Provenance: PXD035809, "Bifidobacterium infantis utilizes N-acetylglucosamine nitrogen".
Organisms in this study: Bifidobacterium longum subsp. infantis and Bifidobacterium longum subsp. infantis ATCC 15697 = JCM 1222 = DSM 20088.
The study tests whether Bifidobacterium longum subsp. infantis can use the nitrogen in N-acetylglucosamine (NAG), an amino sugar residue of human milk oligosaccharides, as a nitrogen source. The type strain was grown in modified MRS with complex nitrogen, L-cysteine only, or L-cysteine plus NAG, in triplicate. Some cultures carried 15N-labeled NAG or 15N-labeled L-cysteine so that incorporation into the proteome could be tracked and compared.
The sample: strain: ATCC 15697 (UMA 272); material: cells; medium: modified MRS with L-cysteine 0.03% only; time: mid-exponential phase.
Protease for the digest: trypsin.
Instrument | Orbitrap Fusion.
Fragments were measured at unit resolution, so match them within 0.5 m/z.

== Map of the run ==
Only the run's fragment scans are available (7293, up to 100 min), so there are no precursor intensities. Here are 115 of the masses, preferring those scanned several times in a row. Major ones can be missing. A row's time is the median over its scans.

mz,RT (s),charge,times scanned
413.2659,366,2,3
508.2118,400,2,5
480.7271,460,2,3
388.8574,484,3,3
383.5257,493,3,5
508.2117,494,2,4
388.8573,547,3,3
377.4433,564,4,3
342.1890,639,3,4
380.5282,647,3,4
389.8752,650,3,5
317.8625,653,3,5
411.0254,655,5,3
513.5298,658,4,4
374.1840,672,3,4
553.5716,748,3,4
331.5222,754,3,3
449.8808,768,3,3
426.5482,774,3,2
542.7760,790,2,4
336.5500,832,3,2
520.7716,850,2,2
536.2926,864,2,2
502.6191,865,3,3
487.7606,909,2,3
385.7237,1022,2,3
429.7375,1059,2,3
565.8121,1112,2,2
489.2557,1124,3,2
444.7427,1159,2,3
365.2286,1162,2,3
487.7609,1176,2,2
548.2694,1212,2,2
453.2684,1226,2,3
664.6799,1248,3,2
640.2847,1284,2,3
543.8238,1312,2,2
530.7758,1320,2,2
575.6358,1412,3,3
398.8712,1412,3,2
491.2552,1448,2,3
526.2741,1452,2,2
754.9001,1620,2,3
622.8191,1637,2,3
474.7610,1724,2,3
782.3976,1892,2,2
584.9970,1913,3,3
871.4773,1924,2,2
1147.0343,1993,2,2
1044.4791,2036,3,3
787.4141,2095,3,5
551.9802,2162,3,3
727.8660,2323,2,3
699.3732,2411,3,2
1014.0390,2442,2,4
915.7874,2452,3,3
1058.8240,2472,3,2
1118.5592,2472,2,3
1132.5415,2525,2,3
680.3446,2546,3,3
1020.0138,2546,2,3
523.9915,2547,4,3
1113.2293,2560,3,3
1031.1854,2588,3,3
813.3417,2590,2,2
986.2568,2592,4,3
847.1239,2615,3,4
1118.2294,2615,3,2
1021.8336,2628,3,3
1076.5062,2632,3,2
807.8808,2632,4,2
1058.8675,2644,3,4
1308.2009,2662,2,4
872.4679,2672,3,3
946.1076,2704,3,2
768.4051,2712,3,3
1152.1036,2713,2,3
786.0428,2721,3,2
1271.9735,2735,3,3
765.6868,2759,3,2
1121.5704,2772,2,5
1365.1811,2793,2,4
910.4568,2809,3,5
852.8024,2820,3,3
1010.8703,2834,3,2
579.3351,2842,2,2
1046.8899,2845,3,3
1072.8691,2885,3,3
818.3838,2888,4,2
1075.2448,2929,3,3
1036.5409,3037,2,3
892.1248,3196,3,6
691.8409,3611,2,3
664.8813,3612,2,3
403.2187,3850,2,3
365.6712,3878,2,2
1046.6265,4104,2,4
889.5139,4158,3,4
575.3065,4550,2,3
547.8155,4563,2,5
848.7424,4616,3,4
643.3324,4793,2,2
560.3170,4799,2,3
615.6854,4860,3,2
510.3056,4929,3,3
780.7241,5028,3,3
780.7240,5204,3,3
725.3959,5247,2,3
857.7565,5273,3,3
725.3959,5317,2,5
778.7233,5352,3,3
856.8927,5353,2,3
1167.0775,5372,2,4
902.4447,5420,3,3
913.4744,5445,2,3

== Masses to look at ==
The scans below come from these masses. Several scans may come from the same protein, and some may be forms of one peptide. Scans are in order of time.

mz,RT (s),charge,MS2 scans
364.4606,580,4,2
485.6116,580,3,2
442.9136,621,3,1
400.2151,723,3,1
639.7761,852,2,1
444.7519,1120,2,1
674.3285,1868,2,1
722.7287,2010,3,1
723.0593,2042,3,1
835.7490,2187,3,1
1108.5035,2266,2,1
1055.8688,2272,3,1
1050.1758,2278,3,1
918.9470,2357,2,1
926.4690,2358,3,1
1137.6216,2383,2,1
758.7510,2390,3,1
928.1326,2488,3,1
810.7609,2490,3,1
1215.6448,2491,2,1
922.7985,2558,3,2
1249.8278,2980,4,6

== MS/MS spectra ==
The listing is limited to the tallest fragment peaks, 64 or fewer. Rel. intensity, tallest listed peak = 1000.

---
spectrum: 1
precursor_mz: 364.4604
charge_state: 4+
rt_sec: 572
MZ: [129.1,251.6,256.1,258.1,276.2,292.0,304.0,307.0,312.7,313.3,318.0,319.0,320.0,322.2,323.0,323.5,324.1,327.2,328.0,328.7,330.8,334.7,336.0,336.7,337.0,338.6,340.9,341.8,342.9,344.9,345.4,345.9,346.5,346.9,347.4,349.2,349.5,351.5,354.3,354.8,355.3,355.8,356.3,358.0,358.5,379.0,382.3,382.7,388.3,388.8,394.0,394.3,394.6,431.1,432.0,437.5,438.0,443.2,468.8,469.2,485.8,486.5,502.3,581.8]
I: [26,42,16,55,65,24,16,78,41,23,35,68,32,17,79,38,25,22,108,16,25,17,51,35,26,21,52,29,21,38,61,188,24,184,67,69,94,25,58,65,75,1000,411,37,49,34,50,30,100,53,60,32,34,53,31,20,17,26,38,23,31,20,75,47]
Peak annotations: 276.2 -> y2 | 356.3 -> b3 | 388.3 -> y3-17 or b11-18(3+) | 502.3 -> y4
Proposed peptides: {"KKVEAAKPTPEEK": "85%"}

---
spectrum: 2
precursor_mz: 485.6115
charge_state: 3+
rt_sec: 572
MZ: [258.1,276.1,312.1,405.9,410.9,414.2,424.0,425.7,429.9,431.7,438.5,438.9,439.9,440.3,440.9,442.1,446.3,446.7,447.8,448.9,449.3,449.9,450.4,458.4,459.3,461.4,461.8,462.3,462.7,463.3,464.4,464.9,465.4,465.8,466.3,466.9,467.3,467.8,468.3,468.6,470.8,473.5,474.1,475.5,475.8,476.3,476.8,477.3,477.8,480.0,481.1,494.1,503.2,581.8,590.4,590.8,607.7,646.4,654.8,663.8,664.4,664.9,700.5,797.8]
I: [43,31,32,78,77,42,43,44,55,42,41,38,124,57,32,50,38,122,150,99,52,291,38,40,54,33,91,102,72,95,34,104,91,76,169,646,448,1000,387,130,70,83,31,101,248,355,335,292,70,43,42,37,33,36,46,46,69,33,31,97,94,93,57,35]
Peak annotations: 276.1 -> y2 | 467.3 -> b4-18 | 663.8 -> y12(2+) | 700.5 -> y6
Proposed peptides: {"KKVEAAKPTPEEK": "90%"}

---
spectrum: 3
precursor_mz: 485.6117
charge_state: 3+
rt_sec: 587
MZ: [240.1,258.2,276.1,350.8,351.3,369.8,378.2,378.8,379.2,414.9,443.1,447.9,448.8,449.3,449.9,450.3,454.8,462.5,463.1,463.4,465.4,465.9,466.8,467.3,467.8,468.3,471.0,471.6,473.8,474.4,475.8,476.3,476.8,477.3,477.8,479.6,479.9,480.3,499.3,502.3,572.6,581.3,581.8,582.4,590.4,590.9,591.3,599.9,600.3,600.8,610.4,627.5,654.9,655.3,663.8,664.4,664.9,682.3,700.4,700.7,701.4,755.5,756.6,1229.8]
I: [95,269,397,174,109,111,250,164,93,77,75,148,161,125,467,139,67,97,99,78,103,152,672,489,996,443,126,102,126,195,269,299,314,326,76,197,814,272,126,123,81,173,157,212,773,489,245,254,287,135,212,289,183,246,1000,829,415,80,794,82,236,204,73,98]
Same precursor as scan 2 and at about the same time. Recurring here: scan 2's y2, y6 and y12(2+).
Peak annotations: 240.1 -> b2-17 | 258.2 -> y2-18 | 276.1 -> y2 | 350.8 -> y6(2+) | 378.2 -> b7(2+) | 414.9 -> y7(2+) | 443.1 -> y12(3+) | 450.3 -> y8(2+) | 467.3 -> b4-18 | 477.3 -> b9(2+) | 479.9 -> prec-18(3+) | 502.3 -> y4 | 590.4 -> b11(2+) | 599.9 -> y11(2+) | 627.5 -> b6 | 654.9 -> b12(2+) or y12-18(2+) | 663.8 -> y12(2+) | 700.4 -> y6 | 755.5 -> b7 | 756.6 -> b7 iso1
Proposed peptides: {"KKVEAAKPTPEEK": "99%"}

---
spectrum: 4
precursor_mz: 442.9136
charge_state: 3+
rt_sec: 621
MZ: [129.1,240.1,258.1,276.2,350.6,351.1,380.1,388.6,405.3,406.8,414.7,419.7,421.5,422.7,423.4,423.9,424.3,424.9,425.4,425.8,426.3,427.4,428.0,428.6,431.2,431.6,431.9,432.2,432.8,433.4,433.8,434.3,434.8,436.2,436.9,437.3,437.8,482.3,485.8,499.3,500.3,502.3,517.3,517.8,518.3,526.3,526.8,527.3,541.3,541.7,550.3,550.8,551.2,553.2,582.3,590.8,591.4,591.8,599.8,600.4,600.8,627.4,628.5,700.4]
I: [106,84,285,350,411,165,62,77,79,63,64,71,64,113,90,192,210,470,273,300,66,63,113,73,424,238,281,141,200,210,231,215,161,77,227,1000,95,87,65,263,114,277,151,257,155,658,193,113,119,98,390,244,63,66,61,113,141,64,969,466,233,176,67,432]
Relative to scan 2, the neutral mass is about 128.09 Da lighter. Recurring here: that scan's y2 and y6. Shifted by that mass, divided by the ion's charge: that scan's y12(2+) to 599.8 (y11(2+) here).
Peak annotations: 129.1 -> y1-18 | 276.2 -> y2 | 350.6 -> y6(2+) | 405.3 -> y3 | 414.7 -> y7(2+) | 437.3 -> prec-18(3+) | 482.3 -> b5-17 | 485.8 -> y9(2+) | 499.3 -> b5 | 500.3 -> b5 iso1 | 502.3 -> y4 | 526.3 -> b10(2+) | 550.3 -> y10(2+) | 590.8 -> b11(2+) or y11-18(2+) | 599.8 -> y11(2+) | 627.4 -> b6 | 628.5 -> b6 iso1 | 700.4 -> y6
Proposed peptides: {"KVEAAKPTPEEK": "99%"}

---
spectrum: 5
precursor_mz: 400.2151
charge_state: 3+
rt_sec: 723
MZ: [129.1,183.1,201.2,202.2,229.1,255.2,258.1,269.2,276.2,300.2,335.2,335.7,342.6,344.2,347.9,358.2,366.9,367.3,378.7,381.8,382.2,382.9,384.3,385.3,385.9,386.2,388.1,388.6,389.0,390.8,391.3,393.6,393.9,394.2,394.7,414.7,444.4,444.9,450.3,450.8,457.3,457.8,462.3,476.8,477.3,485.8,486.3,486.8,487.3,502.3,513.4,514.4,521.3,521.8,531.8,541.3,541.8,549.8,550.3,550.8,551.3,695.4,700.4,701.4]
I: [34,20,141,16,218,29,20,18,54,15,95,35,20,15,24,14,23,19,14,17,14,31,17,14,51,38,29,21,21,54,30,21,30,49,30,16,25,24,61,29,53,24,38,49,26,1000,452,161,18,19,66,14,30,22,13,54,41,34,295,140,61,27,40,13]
Relative to scan 4, this peptide measures about 128.10 Da lighter. The peaks in common include scan 4's y2, y6, y9(2+) and y10(2+). Shifted by that mass, divided by the ion's charge: that scan's b10(2+) to 462.3 (b9(2+) here).
Peak annotations: 201.2 -> a2 | 229.1 -> b2 | 276.2 -> y2 | 450.3 -> y8(2+) | 462.3 -> b9(2+) | 485.8 -> y9(2+) | 550.3 -> y10(2+) | 700.4 -> y6 | 701.4 -> y6 iso1
Proposed peptides: {"VEAAKPTPEEK": "99%"}

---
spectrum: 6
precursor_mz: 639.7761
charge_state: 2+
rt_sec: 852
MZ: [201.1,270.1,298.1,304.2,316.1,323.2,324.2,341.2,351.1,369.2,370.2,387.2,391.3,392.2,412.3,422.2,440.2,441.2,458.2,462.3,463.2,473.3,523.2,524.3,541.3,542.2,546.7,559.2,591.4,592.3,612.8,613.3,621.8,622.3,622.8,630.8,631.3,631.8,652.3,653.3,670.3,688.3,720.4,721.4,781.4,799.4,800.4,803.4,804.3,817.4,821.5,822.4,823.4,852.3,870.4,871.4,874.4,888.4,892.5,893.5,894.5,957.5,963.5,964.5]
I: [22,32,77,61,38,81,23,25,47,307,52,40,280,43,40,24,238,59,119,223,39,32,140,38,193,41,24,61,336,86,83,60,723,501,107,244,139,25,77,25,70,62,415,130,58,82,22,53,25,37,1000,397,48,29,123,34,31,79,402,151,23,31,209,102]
Peak annotations: 298.1 -> b3-18 | 304.2 -> y2 | 316.1 -> b3 | 369.2 -> b4-18 | 387.2 -> b4 | 391.3 -> y3 | 392.2 -> y3 iso1 | 440.2 -> b5-18 | 458.2 -> b5 | 462.3 -> y4 | 463.2 -> y4 iso1 | 541.3 -> b6-18 | 542.2 -> b6-18 iso1 | 559.2 -> b6 | 591.4 -> y5 | 592.3 -> y5 iso1 | 630.8 -> prec-18(2+) | 670.3 -> b7-18 | 688.3 -> b7 | 720.4 -> y6 | 721.4 -> y6 iso1 | 799.4 -> b8-18 | 800.4 -> b8-18 iso1 | 803.4 -> y7-18 | 817.4 -> b8 | 821.5 -> y7 | 822.4 -> y7 iso1 | 870.4 -> b9-18 | 871.4 -> b9-18 iso1 | 874.4 -> y8-18 | 888.4 -> b9 | 892.5 -> y8 | 893.5 -> y8 iso1 | 957.5 -> b10-18 | 963.5 -> y9 | 964.5 -> y9 iso1
Proposed peptides: {"EGEAATEEASER": "99%"}

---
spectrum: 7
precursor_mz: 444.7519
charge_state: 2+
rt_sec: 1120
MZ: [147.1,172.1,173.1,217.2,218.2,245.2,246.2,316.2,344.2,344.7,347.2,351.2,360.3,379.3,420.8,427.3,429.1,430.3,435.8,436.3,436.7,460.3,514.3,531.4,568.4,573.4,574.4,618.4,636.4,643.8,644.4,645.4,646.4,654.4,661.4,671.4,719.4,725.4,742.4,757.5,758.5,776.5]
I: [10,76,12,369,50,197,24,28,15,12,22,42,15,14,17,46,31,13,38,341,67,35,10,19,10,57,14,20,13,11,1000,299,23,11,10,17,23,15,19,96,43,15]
Peak annotations: 217.2 -> a2 | 218.2 -> y2 | 245.2 -> b2 | 316.2 -> b3 | 435.8 -> prec-18(2+) | 573.4 -> y5 | 574.4 -> y5 iso1 | 644.4 -> y6 | 645.4 -> y6 iso1 | 742.4 -> b7 | 757.5 -> y7 | 758.5 -> y7 iso1
Proposed peptides: {"MIAQNLAK": "80%"}

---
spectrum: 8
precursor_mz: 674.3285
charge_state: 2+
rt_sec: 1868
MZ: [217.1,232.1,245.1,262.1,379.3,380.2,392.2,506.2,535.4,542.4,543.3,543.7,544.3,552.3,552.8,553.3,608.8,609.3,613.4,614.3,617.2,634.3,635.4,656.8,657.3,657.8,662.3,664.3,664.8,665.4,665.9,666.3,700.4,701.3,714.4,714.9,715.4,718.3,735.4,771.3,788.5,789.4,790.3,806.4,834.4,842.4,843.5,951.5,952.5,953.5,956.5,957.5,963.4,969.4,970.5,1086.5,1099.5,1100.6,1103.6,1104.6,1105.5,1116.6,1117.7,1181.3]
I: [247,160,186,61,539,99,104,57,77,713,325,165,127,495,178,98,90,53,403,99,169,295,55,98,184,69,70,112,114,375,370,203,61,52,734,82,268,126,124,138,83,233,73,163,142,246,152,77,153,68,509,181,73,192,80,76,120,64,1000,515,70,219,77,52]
Peak annotations: 217.1 -> a2 | 232.1 -> y2 | 245.1 -> b2 | 379.3 -> y3 | 380.2 -> y3 iso1 | 392.2 -> b3 | 506.2 -> b4 | 542.4 -> y4 | 543.3 -> y4 iso1 | 552.3 -> y9(2+) | 608.8 -> y10(2+) | 613.4 -> y5 | 614.3 -> y5 iso1 | 617.2 -> b5-17 | 634.3 -> b5 | 635.4 -> b5 iso1 | 665.4 -> prec-18(2+) | 714.4 -> y6 | 718.3 -> b6-17 | 735.4 -> b6 | 788.5 -> b7-18 | 789.4 -> b7-17 | 790.3 -> b7-17 iso1 | 806.4 -> b7 | 842.4 -> y7 | 843.5 -> y7 iso1 | 951.5 -> b8-18 | 952.5 -> b8-17 | 953.5 -> b8-17 iso1 | 956.5 -> y8 | 957.5 -> y8 iso1 | 969.4 -> b8 | 970.5 -> b8 iso1 | 1086.5 -> y9-17 | 1099.5 -> b9-17 | 1100.6 -> b9-17 iso1 | 1103.6 -> y9 | 1104.6 -> y9 iso1 | 1116.6 -> b9 | 1117.7 -> b9 iso1
Proposed peptides: {"MIFNQTAYFGR": "99%"}

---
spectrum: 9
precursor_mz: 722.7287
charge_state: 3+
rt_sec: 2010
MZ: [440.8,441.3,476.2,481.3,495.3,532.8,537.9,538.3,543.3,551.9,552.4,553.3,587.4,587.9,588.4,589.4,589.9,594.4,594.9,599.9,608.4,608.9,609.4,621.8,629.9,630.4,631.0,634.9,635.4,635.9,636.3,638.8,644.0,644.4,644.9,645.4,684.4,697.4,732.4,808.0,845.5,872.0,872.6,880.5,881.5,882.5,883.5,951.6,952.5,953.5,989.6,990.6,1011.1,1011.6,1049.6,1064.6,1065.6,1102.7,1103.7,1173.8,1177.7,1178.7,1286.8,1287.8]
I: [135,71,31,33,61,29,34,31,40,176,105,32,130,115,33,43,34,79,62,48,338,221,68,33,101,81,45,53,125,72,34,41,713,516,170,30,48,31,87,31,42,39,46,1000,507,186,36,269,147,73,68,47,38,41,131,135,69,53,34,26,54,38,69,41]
Peak annotations: 440.8 -> y7(2+) | 495.3 -> b11(2+) | 551.9 -> b12(2+) | 589.4 -> y10(2+) | 608.4 -> b13(2+) | 644.0 -> b14(2+) | 684.4 -> y5 | 872.0 -> b18(2+) | 880.5 -> y7 | 881.5 -> y7 iso1 | 951.6 -> y8 | 952.5 -> y8 iso1 | 989.6 -> b11 | 990.6 -> b11 iso1 | 1064.6 -> y9 | 1065.6 -> y9 iso1 | 1102.7 -> b12 | 1103.7 -> b12 iso1 | 1177.7 -> y10 | 1178.7 -> y10 iso1 | 1286.8 -> b14 | 1287.8 -> b14 iso1
Proposed peptides: {"LGVAHGVANGILLAPVMEYNK": "90%"}

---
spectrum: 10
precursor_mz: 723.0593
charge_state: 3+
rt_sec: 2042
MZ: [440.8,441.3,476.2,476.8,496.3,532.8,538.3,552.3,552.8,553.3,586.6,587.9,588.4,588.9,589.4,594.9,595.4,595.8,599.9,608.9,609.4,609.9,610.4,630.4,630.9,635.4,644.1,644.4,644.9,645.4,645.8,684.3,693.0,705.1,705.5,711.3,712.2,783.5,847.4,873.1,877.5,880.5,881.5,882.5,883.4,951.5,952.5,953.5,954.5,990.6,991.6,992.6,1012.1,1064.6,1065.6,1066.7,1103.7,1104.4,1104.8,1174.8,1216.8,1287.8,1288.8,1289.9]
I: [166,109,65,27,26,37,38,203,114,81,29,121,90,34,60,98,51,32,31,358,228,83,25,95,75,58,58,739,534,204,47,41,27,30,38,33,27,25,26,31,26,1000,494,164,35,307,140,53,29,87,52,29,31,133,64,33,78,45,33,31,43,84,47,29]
Relative to scan 9, this peptide measures about 0.99 Da heavier. The peaks in common include scan 9's b12(2+), b14(2+), y5, y7, y7(2+), y8 and y9.
Peak annotations: 440.8 -> y7(2+) | 476.2 -> y8(2+) | 532.8 -> y9(2+) | 552.3 -> b12(2+) | 553.3 -> y4 | 608.9 -> b13(2+) | 644.4 -> b14(2+) | 684.3 -> y5 | 693.0 -> b15(2+) | 705.5 -> b8 | 783.5 -> y6 | 877.5 -> b10 | 880.5 -> y7 | 881.5 -> y7 iso1 | 951.5 -> y8 | 952.5 -> y8 iso1 | 990.6 -> b11 | 991.6 -> b11 iso1 | 1064.6 -> y9 | 1065.6 -> y9 iso1 | 1103.7 -> b12 | 1216.8 -> b13 | 1287.8 -> b14 | 1288.8 -> b14 iso1
Proposed peptides: {"LGVAHGVAN[+0.9840]GILLAPVMEYNK": "75%"}

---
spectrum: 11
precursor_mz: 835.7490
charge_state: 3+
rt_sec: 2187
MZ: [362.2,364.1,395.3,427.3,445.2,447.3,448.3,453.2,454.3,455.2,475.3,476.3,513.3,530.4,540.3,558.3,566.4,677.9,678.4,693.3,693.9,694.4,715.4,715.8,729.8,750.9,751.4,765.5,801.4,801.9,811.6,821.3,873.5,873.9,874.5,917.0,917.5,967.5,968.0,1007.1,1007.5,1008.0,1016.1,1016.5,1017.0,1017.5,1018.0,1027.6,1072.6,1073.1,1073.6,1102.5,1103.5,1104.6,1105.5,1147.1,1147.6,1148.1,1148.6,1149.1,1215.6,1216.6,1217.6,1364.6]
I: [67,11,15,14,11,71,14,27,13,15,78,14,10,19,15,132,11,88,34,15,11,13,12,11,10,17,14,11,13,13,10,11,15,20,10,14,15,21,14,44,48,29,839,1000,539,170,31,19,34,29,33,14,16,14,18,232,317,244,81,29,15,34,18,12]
Peak annotations: 362.2 -> b3 | 475.3 -> b4 | 476.3 -> b4 iso1 | 677.9 -> y20(3+) | 967.5 -> y19(2+) | 1007.1 -> y20-18(2+) | 1016.1 -> y20(2+) | 1072.6 -> y21(2+) | 1147.1 -> y22(2+)
Proposed peptides: {"LVC[+45.9877]IPTSSGTGSEVTPFAVITDHK": "90%"}

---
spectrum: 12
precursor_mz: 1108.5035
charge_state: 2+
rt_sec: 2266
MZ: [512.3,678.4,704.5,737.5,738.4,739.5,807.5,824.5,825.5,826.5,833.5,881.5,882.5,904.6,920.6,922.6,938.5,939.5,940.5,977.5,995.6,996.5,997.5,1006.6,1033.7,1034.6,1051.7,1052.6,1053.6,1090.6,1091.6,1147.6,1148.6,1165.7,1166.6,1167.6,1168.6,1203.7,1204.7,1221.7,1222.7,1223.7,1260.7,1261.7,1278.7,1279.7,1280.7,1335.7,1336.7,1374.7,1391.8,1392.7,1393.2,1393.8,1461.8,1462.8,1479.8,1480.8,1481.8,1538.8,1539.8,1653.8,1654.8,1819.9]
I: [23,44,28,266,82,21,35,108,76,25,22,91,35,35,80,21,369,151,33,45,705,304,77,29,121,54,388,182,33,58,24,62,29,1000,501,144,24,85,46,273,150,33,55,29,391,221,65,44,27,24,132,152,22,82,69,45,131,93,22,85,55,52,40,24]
Peak annotations: 512.3 -> y4 | 678.4 -> b7 | 737.5 -> y6 | 738.4 -> y6 iso1 | 824.5 -> y7 | 825.5 -> b8 | 826.5 -> b8 iso1 | 881.5 -> y8 | 882.5 -> y8 iso1 | 920.6 -> b9-18 | 938.5 -> b9 or y9 | 977.5 -> y10-18 | 995.6 -> y10 | 996.5 -> y10 iso1 | 1033.7 -> b10-18 | 1051.7 -> b10 | 1052.6 -> b10 iso1 | 1147.6 -> y12-18 | 1165.7 -> y12 | 1166.6 -> y12 iso1 | 1203.7 -> b12-18 | 1204.7 -> b12-18 iso1 | 1221.7 -> b12 | 1222.7 -> b12 iso1 | 1278.7 -> y13 | 1279.7 -> y13 iso1 | 1335.7 -> b14 | 1336.7 -> b14 iso1 | 1391.8 -> y14 | 1392.7 -> b15 | 1461.8 -> b16-18 | 1462.8 -> b16-18 iso1 | 1479.8 -> b16 | 1480.8 -> b16 iso1 | 1538.8 -> y15 | 1539.8 -> y15 iso1 | 1653.8 -> y16 | 1654.8 -> y16 iso1 | 1819.9 -> b19
Proposed peptides: {"FAESGADFLIGLGGGSPQDTC[+45.9877]K": "90%"}

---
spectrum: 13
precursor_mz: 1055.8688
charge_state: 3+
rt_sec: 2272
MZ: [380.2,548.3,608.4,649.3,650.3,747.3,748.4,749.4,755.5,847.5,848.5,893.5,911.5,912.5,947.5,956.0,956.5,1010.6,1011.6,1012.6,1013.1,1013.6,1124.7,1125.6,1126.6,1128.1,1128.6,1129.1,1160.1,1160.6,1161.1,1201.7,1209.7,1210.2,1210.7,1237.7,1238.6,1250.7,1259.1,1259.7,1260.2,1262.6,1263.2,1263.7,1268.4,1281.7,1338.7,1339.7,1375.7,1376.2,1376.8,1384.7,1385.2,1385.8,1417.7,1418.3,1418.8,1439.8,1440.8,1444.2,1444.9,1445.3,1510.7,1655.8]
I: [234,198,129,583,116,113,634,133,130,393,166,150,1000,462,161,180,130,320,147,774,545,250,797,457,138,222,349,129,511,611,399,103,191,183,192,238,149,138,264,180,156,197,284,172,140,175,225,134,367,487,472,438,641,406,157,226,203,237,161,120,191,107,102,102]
Peak annotations: 380.2 -> b4-18 | 548.3 -> y5 | 608.4 -> b6 | 649.3 -> y6 | 650.3 -> y6 iso1 | 748.4 -> y7 | 749.4 -> y7 iso1 | 755.5 -> b7 | 847.5 -> y8 | 848.5 -> y8 iso1 | 893.5 -> b9-18 | 911.5 -> b9 | 912.5 -> b9 iso1 | 956.0 -> b20-18(2+) | 1010.6 -> y9 | 1011.6 -> y9 iso1 | 1012.6 -> b21-18(2+) | 1124.7 -> y10 | 1125.6 -> y10 iso1 | 1128.1 -> y22(2+) | 1160.1 -> b23(2+) | 1209.7 -> b24(2+) | 1210.7 -> b12 | 1237.7 -> y11 | 1238.6 -> y11 iso1 | 1259.1 -> b25(2+) | 1281.7 -> b13 | 1338.7 -> y12 or b14 | 1384.7 -> y27(2+) | 1417.7 -> b28(2+) | 1439.8 -> y13 or b15 | 1510.7 -> b16 or b30(2+) | 1655.8 -> y15
Proposed peptides: {"NPSVPIFGVPTTAGTASETTINYVVTDTANK": "99%"}

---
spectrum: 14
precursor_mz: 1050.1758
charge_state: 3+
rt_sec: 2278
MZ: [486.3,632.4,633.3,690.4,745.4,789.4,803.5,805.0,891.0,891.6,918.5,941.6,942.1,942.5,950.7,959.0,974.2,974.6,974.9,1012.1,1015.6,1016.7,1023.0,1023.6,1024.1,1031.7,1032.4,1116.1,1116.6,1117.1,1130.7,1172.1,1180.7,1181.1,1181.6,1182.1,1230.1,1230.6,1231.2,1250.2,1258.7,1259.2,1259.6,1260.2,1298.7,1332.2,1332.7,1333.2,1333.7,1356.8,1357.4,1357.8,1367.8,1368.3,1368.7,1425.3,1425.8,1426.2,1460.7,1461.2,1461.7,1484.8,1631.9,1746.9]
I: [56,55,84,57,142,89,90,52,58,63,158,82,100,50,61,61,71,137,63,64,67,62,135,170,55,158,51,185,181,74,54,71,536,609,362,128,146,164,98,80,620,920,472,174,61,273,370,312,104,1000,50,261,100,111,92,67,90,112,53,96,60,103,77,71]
Peak annotations: 486.3 -> b5 | 633.3 -> b6 | 690.4 -> b7 | 789.4 -> b8 | 805.0 -> y14(2+) | 891.0 -> y16(2+) | 918.5 -> b9 | 941.6 -> y17(2+) | 950.7 -> y26(3+) | 974.6 -> y27(3+) | 1012.1 -> y28(3+) | 1023.0 -> y18(2+) | 1116.1 -> y20(2+) | 1180.7 -> y21(2+) | 1230.1 -> y22(2+) | 1258.7 -> y23(2+) | 1332.2 -> y24(2+) | 1367.8 -> y25(2+) | 1425.3 -> y26(2+) | 1460.7 -> y27(2+)
Proposed peptides: {"DIADAFGVEDAYTGDLETVREEAVQAVHK": "90%"}

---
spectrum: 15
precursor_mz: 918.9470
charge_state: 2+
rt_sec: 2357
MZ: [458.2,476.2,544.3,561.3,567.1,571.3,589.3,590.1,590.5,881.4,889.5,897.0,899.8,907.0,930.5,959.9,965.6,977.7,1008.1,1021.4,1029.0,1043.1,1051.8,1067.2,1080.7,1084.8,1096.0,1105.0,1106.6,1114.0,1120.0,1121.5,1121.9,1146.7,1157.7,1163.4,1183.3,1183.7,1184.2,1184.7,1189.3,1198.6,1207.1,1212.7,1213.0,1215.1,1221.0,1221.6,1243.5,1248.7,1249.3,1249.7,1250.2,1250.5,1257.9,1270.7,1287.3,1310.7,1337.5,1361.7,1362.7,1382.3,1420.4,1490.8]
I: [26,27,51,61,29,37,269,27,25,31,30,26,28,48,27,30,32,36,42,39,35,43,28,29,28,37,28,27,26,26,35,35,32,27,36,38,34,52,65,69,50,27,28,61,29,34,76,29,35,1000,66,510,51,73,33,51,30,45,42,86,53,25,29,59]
Peak annotations: 458.2 -> b5-18 | 476.2 -> b5 | 561.3 -> a6 | 571.3 -> b6-18 | 589.3 -> b6 | 590.1 -> b6 iso1 | 1157.7 -> b12 | 1248.7 -> y12 | 1270.7 -> b13 | 1361.7 -> y13 | 1362.7 -> y13 iso1 | 1490.8 -> y14
Proposed peptides: {"AAGFEIPADATILAAEC[+45.9877]K": "90%"}

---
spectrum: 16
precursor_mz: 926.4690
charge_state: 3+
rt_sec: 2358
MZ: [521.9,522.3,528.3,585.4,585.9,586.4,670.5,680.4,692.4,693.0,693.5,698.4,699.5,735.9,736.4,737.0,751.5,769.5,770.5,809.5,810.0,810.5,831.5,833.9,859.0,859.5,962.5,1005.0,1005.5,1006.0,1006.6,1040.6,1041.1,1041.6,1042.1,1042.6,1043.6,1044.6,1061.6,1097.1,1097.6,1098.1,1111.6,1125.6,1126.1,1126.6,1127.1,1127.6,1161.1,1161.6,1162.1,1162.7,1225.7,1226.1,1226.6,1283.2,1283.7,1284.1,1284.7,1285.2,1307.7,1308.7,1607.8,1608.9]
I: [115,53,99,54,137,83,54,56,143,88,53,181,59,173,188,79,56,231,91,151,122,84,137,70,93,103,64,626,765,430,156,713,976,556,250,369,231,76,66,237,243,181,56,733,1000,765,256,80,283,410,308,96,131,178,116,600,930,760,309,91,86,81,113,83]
Peak annotations: 521.9 -> y9(2+) | 528.3 -> b5 | 585.4 -> b6 | 585.9 -> y10(2+) | 680.4 -> b7-18 | 692.4 -> y12(2+) | 698.4 -> b7 | 699.5 -> b7 iso1 | 735.9 -> y13(2+) | 751.5 -> b8-18 | 769.5 -> b8 | 770.5 -> b8 iso1 | 809.5 -> y14(2+) | 831.5 -> y7 | 859.0 -> y15(2+) | 1005.0 -> y17(2+) | 1040.6 -> y18(2+) | 1061.6 -> b10 | 1097.1 -> y19(2+) | 1111.6 -> b21-18(2+) | 1125.6 -> y20(2+) | 1161.1 -> y21(2+) | 1225.7 -> y22(2+) | 1283.2 -> y23(2+) | 1307.7 -> b12 | 1308.7 -> b12 iso1 | 1607.8 -> b15 | 1608.9 -> b15 iso1
Proposed peptides: {"VLDEAGLAYEVFSNVKPNPPVEC[+45.9877]IK": "90%"}

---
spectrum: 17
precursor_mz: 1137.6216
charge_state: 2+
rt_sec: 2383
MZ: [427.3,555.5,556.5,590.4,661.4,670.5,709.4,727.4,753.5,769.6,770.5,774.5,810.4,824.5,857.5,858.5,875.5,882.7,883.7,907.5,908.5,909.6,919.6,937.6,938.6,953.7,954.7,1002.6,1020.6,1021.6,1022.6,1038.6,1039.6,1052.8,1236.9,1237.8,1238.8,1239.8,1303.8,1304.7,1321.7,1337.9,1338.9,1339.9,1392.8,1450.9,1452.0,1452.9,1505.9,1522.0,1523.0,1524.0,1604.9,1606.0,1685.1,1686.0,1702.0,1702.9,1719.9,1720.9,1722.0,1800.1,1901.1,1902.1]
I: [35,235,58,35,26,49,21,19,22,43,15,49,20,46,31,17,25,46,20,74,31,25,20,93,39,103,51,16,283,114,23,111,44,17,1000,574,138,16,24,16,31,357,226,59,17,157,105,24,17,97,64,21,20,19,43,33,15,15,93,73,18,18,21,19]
Peak annotations: 555.5 -> y5 | 556.5 -> y5 iso1 | 590.4 -> b5 | 670.5 -> y6 | 753.5 -> b6 | 769.6 -> y7 | 770.5 -> y7 iso1 | 824.5 -> b7 | 882.7 -> y8 | 883.7 -> y8 iso1 | 919.6 -> b8-18 | 937.6 -> b8 | 938.6 -> b8 iso1 | 953.7 -> y9 | 954.7 -> y9 iso1 | 1020.6 -> b9-18 | 1021.6 -> b9-18 iso1 | 1038.6 -> b9 | 1039.6 -> b9 iso1 | 1236.9 -> y12 | 1237.8 -> y12 iso1 | 1303.8 -> b12-18 | 1321.7 -> b12 | 1337.9 -> y13 | 1338.9 -> y13 iso1 | 1392.8 -> b13 | 1450.9 -> y14 | 1452.0 -> y14 iso1 | 1505.9 -> b14 | 1522.0 -> y15 | 1523.0 -> y15 iso1 | 1604.9 -> b15 | 1606.0 -> b15 iso1 | 1685.1 -> y16 | 1686.0 -> y16 iso1 | 1702.0 -> b16-18 | 1702.9 -> b16-18 iso1 | 1719.9 -> b16 | 1720.9 -> b16 iso1 | 1901.1 -> y18 | 1902.1 -> y18 iso1
Proposed peptides: {"YPITDYALTPSVAIVDPVLAR": "99%"}

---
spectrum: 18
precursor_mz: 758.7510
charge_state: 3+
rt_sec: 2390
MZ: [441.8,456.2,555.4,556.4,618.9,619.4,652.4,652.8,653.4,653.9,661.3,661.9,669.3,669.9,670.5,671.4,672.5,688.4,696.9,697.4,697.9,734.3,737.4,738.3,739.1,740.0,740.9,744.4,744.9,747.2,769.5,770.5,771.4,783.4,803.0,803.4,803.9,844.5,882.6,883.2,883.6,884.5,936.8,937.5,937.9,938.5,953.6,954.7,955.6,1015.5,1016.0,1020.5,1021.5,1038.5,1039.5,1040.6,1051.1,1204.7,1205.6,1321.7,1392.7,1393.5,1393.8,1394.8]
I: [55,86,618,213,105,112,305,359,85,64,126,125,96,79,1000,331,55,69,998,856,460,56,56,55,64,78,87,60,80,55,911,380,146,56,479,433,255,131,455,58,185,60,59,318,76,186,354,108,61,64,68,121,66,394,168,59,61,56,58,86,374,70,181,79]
The same neutral mass as scan 17, at another charge and at about the same time. Recurring here: that scan's b9, b12, b13, y5, y6, y7, y8 and y9.
Peak annotations: 441.8 -> y8(2+) | 555.4 -> y5 | 556.4 -> y5 iso1 | 618.9 -> y12(2+) | 652.4 -> b12-18(2+) | 661.3 -> b12(2+) | 669.3 -> y13(2+) | 670.5 -> y6 | 671.4 -> y6 iso1 | 696.9 -> b13(2+) | 769.5 -> y7 | 770.5 -> y7 iso1 | 803.0 -> b15(2+) | 882.6 -> y8 | 937.5 -> b8 | 953.6 -> y9 | 954.7 -> y9 iso1 | 1020.5 -> b9-18 | 1021.5 -> b9-18 iso1 | 1038.5 -> b9 | 1039.5 -> b9 iso1 | 1204.7 -> b11-18 | 1321.7 -> b12 | 1392.7 -> b13
Proposed peptides: {"YPITDYALTPSVAIVDPVLAR": "90%"}

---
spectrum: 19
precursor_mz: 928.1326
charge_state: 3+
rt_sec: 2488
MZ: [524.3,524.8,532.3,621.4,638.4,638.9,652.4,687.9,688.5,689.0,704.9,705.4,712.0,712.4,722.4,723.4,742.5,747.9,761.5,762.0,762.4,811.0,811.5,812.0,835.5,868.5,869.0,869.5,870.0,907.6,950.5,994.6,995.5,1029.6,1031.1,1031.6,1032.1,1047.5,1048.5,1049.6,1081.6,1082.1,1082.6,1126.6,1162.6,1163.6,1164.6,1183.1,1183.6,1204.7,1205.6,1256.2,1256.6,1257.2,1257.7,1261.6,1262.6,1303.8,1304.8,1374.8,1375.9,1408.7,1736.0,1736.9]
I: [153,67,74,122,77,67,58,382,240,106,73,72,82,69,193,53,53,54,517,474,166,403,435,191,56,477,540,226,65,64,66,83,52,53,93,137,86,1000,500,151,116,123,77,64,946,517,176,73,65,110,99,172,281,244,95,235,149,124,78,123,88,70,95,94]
Peak annotations: 524.3 -> y9(2+) | 532.3 -> b5 | 621.4 -> y5 | 652.4 -> b12(2+) | 687.9 -> b13(2+) | 704.9 -> y12(2+) | 722.4 -> y6 | 723.4 -> y6 iso1 | 761.5 -> b14(2+) | 811.0 -> b15(2+) | 835.5 -> y7 | 868.5 -> b16(2+) | 950.5 -> y8 | 994.6 -> b9 | 995.5 -> b9 iso1 | 1029.6 -> y9-18 | 1031.1 -> b19(2+) | 1047.5 -> y9 | 1048.5 -> y9 iso1 | 1081.6 -> b20(2+) | 1162.6 -> y10 | 1163.6 -> y10 iso1 | 1183.6 -> y21(2+) | 1204.7 -> b11 | 1205.6 -> b11 iso1 | 1256.2 -> b23(2+) | 1261.6 -> y11 | 1262.6 -> y11 iso1 | 1303.8 -> b12 | 1374.8 -> b13 | 1375.9 -> b13 iso1 | 1408.7 -> y12 | 1736.0 -> b16 | 1736.9 -> b16 iso1
Proposed peptides: {"FVAVDPHDIPIVAFVDPDLTDSM[+15.9949]PR": "99%"}

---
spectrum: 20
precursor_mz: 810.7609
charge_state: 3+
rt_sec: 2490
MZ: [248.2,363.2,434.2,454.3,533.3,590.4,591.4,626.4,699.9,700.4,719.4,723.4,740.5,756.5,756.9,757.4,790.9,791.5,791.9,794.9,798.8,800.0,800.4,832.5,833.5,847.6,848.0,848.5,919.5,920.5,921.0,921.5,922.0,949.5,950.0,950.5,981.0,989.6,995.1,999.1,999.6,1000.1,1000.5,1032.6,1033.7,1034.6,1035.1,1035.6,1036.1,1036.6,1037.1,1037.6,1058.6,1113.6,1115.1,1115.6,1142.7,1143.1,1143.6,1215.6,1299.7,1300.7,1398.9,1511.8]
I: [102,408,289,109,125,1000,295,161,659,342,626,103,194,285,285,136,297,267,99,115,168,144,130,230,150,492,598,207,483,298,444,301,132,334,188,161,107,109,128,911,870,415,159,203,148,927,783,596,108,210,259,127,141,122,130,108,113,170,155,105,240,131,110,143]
Peak annotations: 248.2 -> y2 | 363.2 -> y3 | 434.2 -> y4 | 454.3 -> b5 | 533.3 -> y5 | 590.4 -> y6 | 591.4 -> y6 iso1 | 626.4 -> b7 | 699.9 -> b14(2+) | 719.4 -> y7 | 723.4 -> b8-17 | 740.5 -> b8 | 756.5 -> b15(2+) | 832.5 -> y8 | 833.5 -> y8 iso1 | 847.6 -> b17-18(2+) | 919.5 -> y9 | 920.5 -> y9 iso1 | 921.0 -> b18(2+) | 949.5 -> b19(2+) | 999.1 -> b20(2+) | 1032.6 -> y10 | 1033.7 -> y10 iso1 | 1034.6 -> b21(2+) | 1113.6 -> b11 | 1142.7 -> b23(2+) | 1299.7 -> b13 | 1300.7 -> b13 iso1 | 1398.9 -> b14 | 1511.8 -> b15
Proposed peptides: {"GIGIITANPEFADVLSLEGVADTK": "99%"}

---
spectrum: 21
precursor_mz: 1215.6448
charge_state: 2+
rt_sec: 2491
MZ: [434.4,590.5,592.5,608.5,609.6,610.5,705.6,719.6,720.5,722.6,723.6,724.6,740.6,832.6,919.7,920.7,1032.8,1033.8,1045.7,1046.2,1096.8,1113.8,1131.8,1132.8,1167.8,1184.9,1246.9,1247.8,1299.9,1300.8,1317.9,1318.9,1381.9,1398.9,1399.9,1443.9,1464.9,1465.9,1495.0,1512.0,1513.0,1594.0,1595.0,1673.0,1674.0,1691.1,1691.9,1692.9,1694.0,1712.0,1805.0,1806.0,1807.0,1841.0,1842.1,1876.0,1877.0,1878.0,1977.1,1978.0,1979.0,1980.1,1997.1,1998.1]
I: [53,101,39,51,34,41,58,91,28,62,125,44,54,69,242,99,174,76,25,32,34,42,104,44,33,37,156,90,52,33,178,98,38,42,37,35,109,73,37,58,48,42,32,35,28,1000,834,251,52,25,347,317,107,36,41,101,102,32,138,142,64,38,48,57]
Same neutral mass as scan 20, at another charge and at about the same time. Shared peaks include scan 20's b14, b15, y4, y6, y7, y8, y9 and y10.
Peak annotations: 434.4 -> y4 | 590.5 -> y6 | 608.5 -> b7-18 | 719.6 -> y7 | 720.5 -> y7 iso1 | 722.6 -> b8-18 | 723.6 -> b8-17 | 724.6 -> b8-17 iso1 | 740.6 -> b8 | 832.6 -> y8 | 919.7 -> y9 | 920.7 -> y9 iso1 | 1032.8 -> y10 | 1033.8 -> y10 iso1 | 1045.7 -> y20(2+) | 1096.8 -> b11-17 | 1113.8 -> b11 | 1131.8 -> y11 | 1132.8 -> y11 iso1 | 1167.8 -> b12-17 | 1184.9 -> b12 | 1246.9 -> y12 | 1247.8 -> y12 iso1 | 1317.9 -> y13 | 1318.9 -> y13 iso1 | 1381.9 -> b14-17 | 1398.9 -> b14 | 1399.9 -> b14 iso1 | 1464.9 -> y14 | 1465.9 -> y14 iso1 | 1495.0 -> b15-17 | 1512.0 -> b15 | 1513.0 -> b15 iso1 | 1594.0 -> y15 | 1595.0 -> y15 iso1 | 1673.0 -> y16-18 | 1691.1 -> y16 | 1691.9 -> y16 iso1 | 1712.0 -> b17 | 1805.0 -> y17 | 1806.0 -> y17 iso1 | 1876.0 -> y18 | 1877.0 -> y18 iso1 | 1977.1 -> y19 | 1978.0 -> y19 iso1 | 1997.1 -> b20 | 1998.1 -> b20 iso1
Proposed peptides: {"GIGIITANPEFADVLSLEGVADTK": "99%"}

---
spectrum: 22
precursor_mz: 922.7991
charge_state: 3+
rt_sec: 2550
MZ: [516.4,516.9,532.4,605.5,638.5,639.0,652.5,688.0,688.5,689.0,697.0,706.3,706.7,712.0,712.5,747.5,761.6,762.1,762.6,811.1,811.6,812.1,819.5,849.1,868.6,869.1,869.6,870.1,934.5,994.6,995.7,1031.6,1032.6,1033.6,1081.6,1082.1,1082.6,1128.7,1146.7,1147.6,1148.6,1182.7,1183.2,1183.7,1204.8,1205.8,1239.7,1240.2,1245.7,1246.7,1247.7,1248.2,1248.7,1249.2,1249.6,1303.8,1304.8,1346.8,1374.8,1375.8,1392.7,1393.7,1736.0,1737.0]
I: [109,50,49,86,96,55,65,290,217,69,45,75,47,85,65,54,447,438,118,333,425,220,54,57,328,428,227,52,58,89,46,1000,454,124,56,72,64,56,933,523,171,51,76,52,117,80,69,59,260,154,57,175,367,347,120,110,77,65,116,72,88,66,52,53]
Relative to scan 19, this peptide measures about 16.00 Da lighter. The peaks in common include that scan's b12, b12(2+), b13, b14(2+), b15(2+), b16, b16(2+) and b20(2+). Moved by the same mass, divided by the ion's charge: scan 19's b23(2+) to 1248.2, y5 to 605.5, y6 to 706.3, y7 to 819.5, y8 to 934.5.
Peak annotations: 516.4 -> y9(2+) | 532.4 -> b5 | 605.5 -> y5 | 652.5 -> b12(2+) | 688.0 -> b13(2+) or y12-18(2+) | 697.0 -> y12(2+) | 706.3 -> y6 | 761.6 -> b14(2+) | 811.1 -> b15(2+) | 819.5 -> y7 | 868.6 -> b16(2+) | 934.5 -> y8 | 994.6 -> b9 | 995.7 -> b9 iso1 | 1031.6 -> y9 | 1032.6 -> y9 iso1 | 1081.6 -> b20(2+) | 1128.7 -> y10-18 | 1146.7 -> y10 | 1147.6 -> y10 iso1 | 1182.7 -> b22(2+) | 1204.8 -> b11 | 1205.8 -> b11 iso1 | 1245.7 -> y11 | 1246.7 -> y11 iso1 | 1248.2 -> b23(2+) | 1303.8 -> b12 | 1304.8 -> b12 iso1 | 1374.8 -> b13 | 1375.8 -> b13 iso1 | 1392.7 -> y12 | 1393.7 -> y12 iso1 | 1736.0 -> b16 | 1737.0 -> b16 iso1
Proposed peptides: {"FVAVDPHDIPIVAFVDPDLTDSMPR": "99%"}

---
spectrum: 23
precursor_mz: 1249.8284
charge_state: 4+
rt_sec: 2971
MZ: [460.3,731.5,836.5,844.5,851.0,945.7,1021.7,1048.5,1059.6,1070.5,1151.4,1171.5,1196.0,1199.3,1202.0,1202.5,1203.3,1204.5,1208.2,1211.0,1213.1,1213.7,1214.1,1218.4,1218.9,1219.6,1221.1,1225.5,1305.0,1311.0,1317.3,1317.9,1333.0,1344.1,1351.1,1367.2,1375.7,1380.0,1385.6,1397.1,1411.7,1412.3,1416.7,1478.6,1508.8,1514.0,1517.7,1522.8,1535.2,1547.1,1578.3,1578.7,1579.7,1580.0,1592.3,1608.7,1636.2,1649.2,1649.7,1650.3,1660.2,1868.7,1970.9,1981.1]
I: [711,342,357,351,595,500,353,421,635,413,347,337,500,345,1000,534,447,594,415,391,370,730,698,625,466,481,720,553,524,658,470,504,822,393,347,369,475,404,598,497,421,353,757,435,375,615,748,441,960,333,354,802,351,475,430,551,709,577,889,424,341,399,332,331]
Peak annotations: no ion series assigned
Proposed peptides: none found

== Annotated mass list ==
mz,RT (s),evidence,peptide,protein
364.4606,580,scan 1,KKVEAAKPTPEEK,Aldehyde-alcohol dehydrogenase (B7GNE4)
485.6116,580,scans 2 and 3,KKVEAAKPTPEEK,Aldehyde-alcohol dehydrogenase (B7GNE4)
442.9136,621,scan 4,KVEAAKPTPEEK,Aldehyde-alcohol dehydrogenase (B7GNE4)
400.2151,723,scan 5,VEAAKPTPEEK,Aldehyde-alcohol dehydrogenase (B7GNE4)
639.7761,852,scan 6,EGEAATEEASER,Aldehyde-alcohol dehydrogenase (B7GNE4)
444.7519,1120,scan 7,MIAQNLAK (uncertain),"Lactaldehyde reductase (B7GP41), if the peptide is right"
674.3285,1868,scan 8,MIFNQTAYFGR,Lactaldehyde reductase (B7GP41)
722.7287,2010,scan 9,LGVAHGVANGILLAPVMEYNK,Lactaldehyde reductase (B7GP41)
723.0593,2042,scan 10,LGVAHGVAN[+0.9840]GILLAPVMEYNK (uncertain),"Lactaldehyde reductase (B7GP41), if the peptide is right"
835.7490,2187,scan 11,LVC[+45.9877]IPTSSGTGSEVTPFAVITDHK,Aldehyde-alcohol dehydrogenase (B7GNE4)
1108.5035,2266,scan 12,FAESGADFLIGLGGGSPQDTC[+45.9877]K,Lactaldehyde reductase (B7GP41)
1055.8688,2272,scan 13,NPSVPIFGVPTTAGTASETTINYVVTDTANK,Lactaldehyde reductase (B7GP41)
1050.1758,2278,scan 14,DIADAFGVEDAYTGDLETVREEAVQAVHK,Lactaldehyde reductase (B7GP41)
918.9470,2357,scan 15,AAGFEIPADATILAAEC[+45.9877]K,Aldehyde-alcohol dehydrogenase (B7GNE4)
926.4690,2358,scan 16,VLDEAGLAYEVFSNVKPNPPVEC[+45.9877]IK,Lactaldehyde reductase (B7GP41)
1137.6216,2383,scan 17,YPITDYALTPSVAIVDPVLAR,Aldehyde-alcohol dehydrogenase (B7GNE4)
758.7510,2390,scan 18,YPITDYALTPSVAIVDPVLAR,Aldehyde-alcohol dehydrogenase (B7GNE4)
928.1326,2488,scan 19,FVAVDPHDIPIVAFVDPDLTDSM[+15.9949]PR,Lactaldehyde reductase (B7GP41)
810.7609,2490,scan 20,GIGIITANPEFADVLSLEGVADTK,Lactaldehyde reductase (B7GP41)
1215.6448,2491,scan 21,GIGIITANPEFADVLSLEGVADTK,Lactaldehyde reductase (B7GP41)
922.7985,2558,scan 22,FVAVDPHDIPIVAFVDPDLTDSMPR,Lactaldehyde reductase (B7GP41)
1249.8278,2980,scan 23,unknown,-

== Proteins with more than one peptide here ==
- Scans 1, 2, 3, 4, 5, 6, 11, 15, 17 and 18: 7 peptides of Aldehyde-alcohol dehydrogenase (Blon_2241, B7GNE4). These scans cover residues 6-18, 331-348, 611-634, 639-659 and 898-909 of its 909 residues.
- Scans 8, 9, 12, 13, 14, 16, 19, 20, 21 and 22: 8 peptides of Lactaldehyde reductase (Blon_0540, B7GP41). These scans cover residues 5-15, 53-77, 83-159, 162-186, 272-292 and 301-329 of its 383 residues. Scans 7 and 10 may belong here too.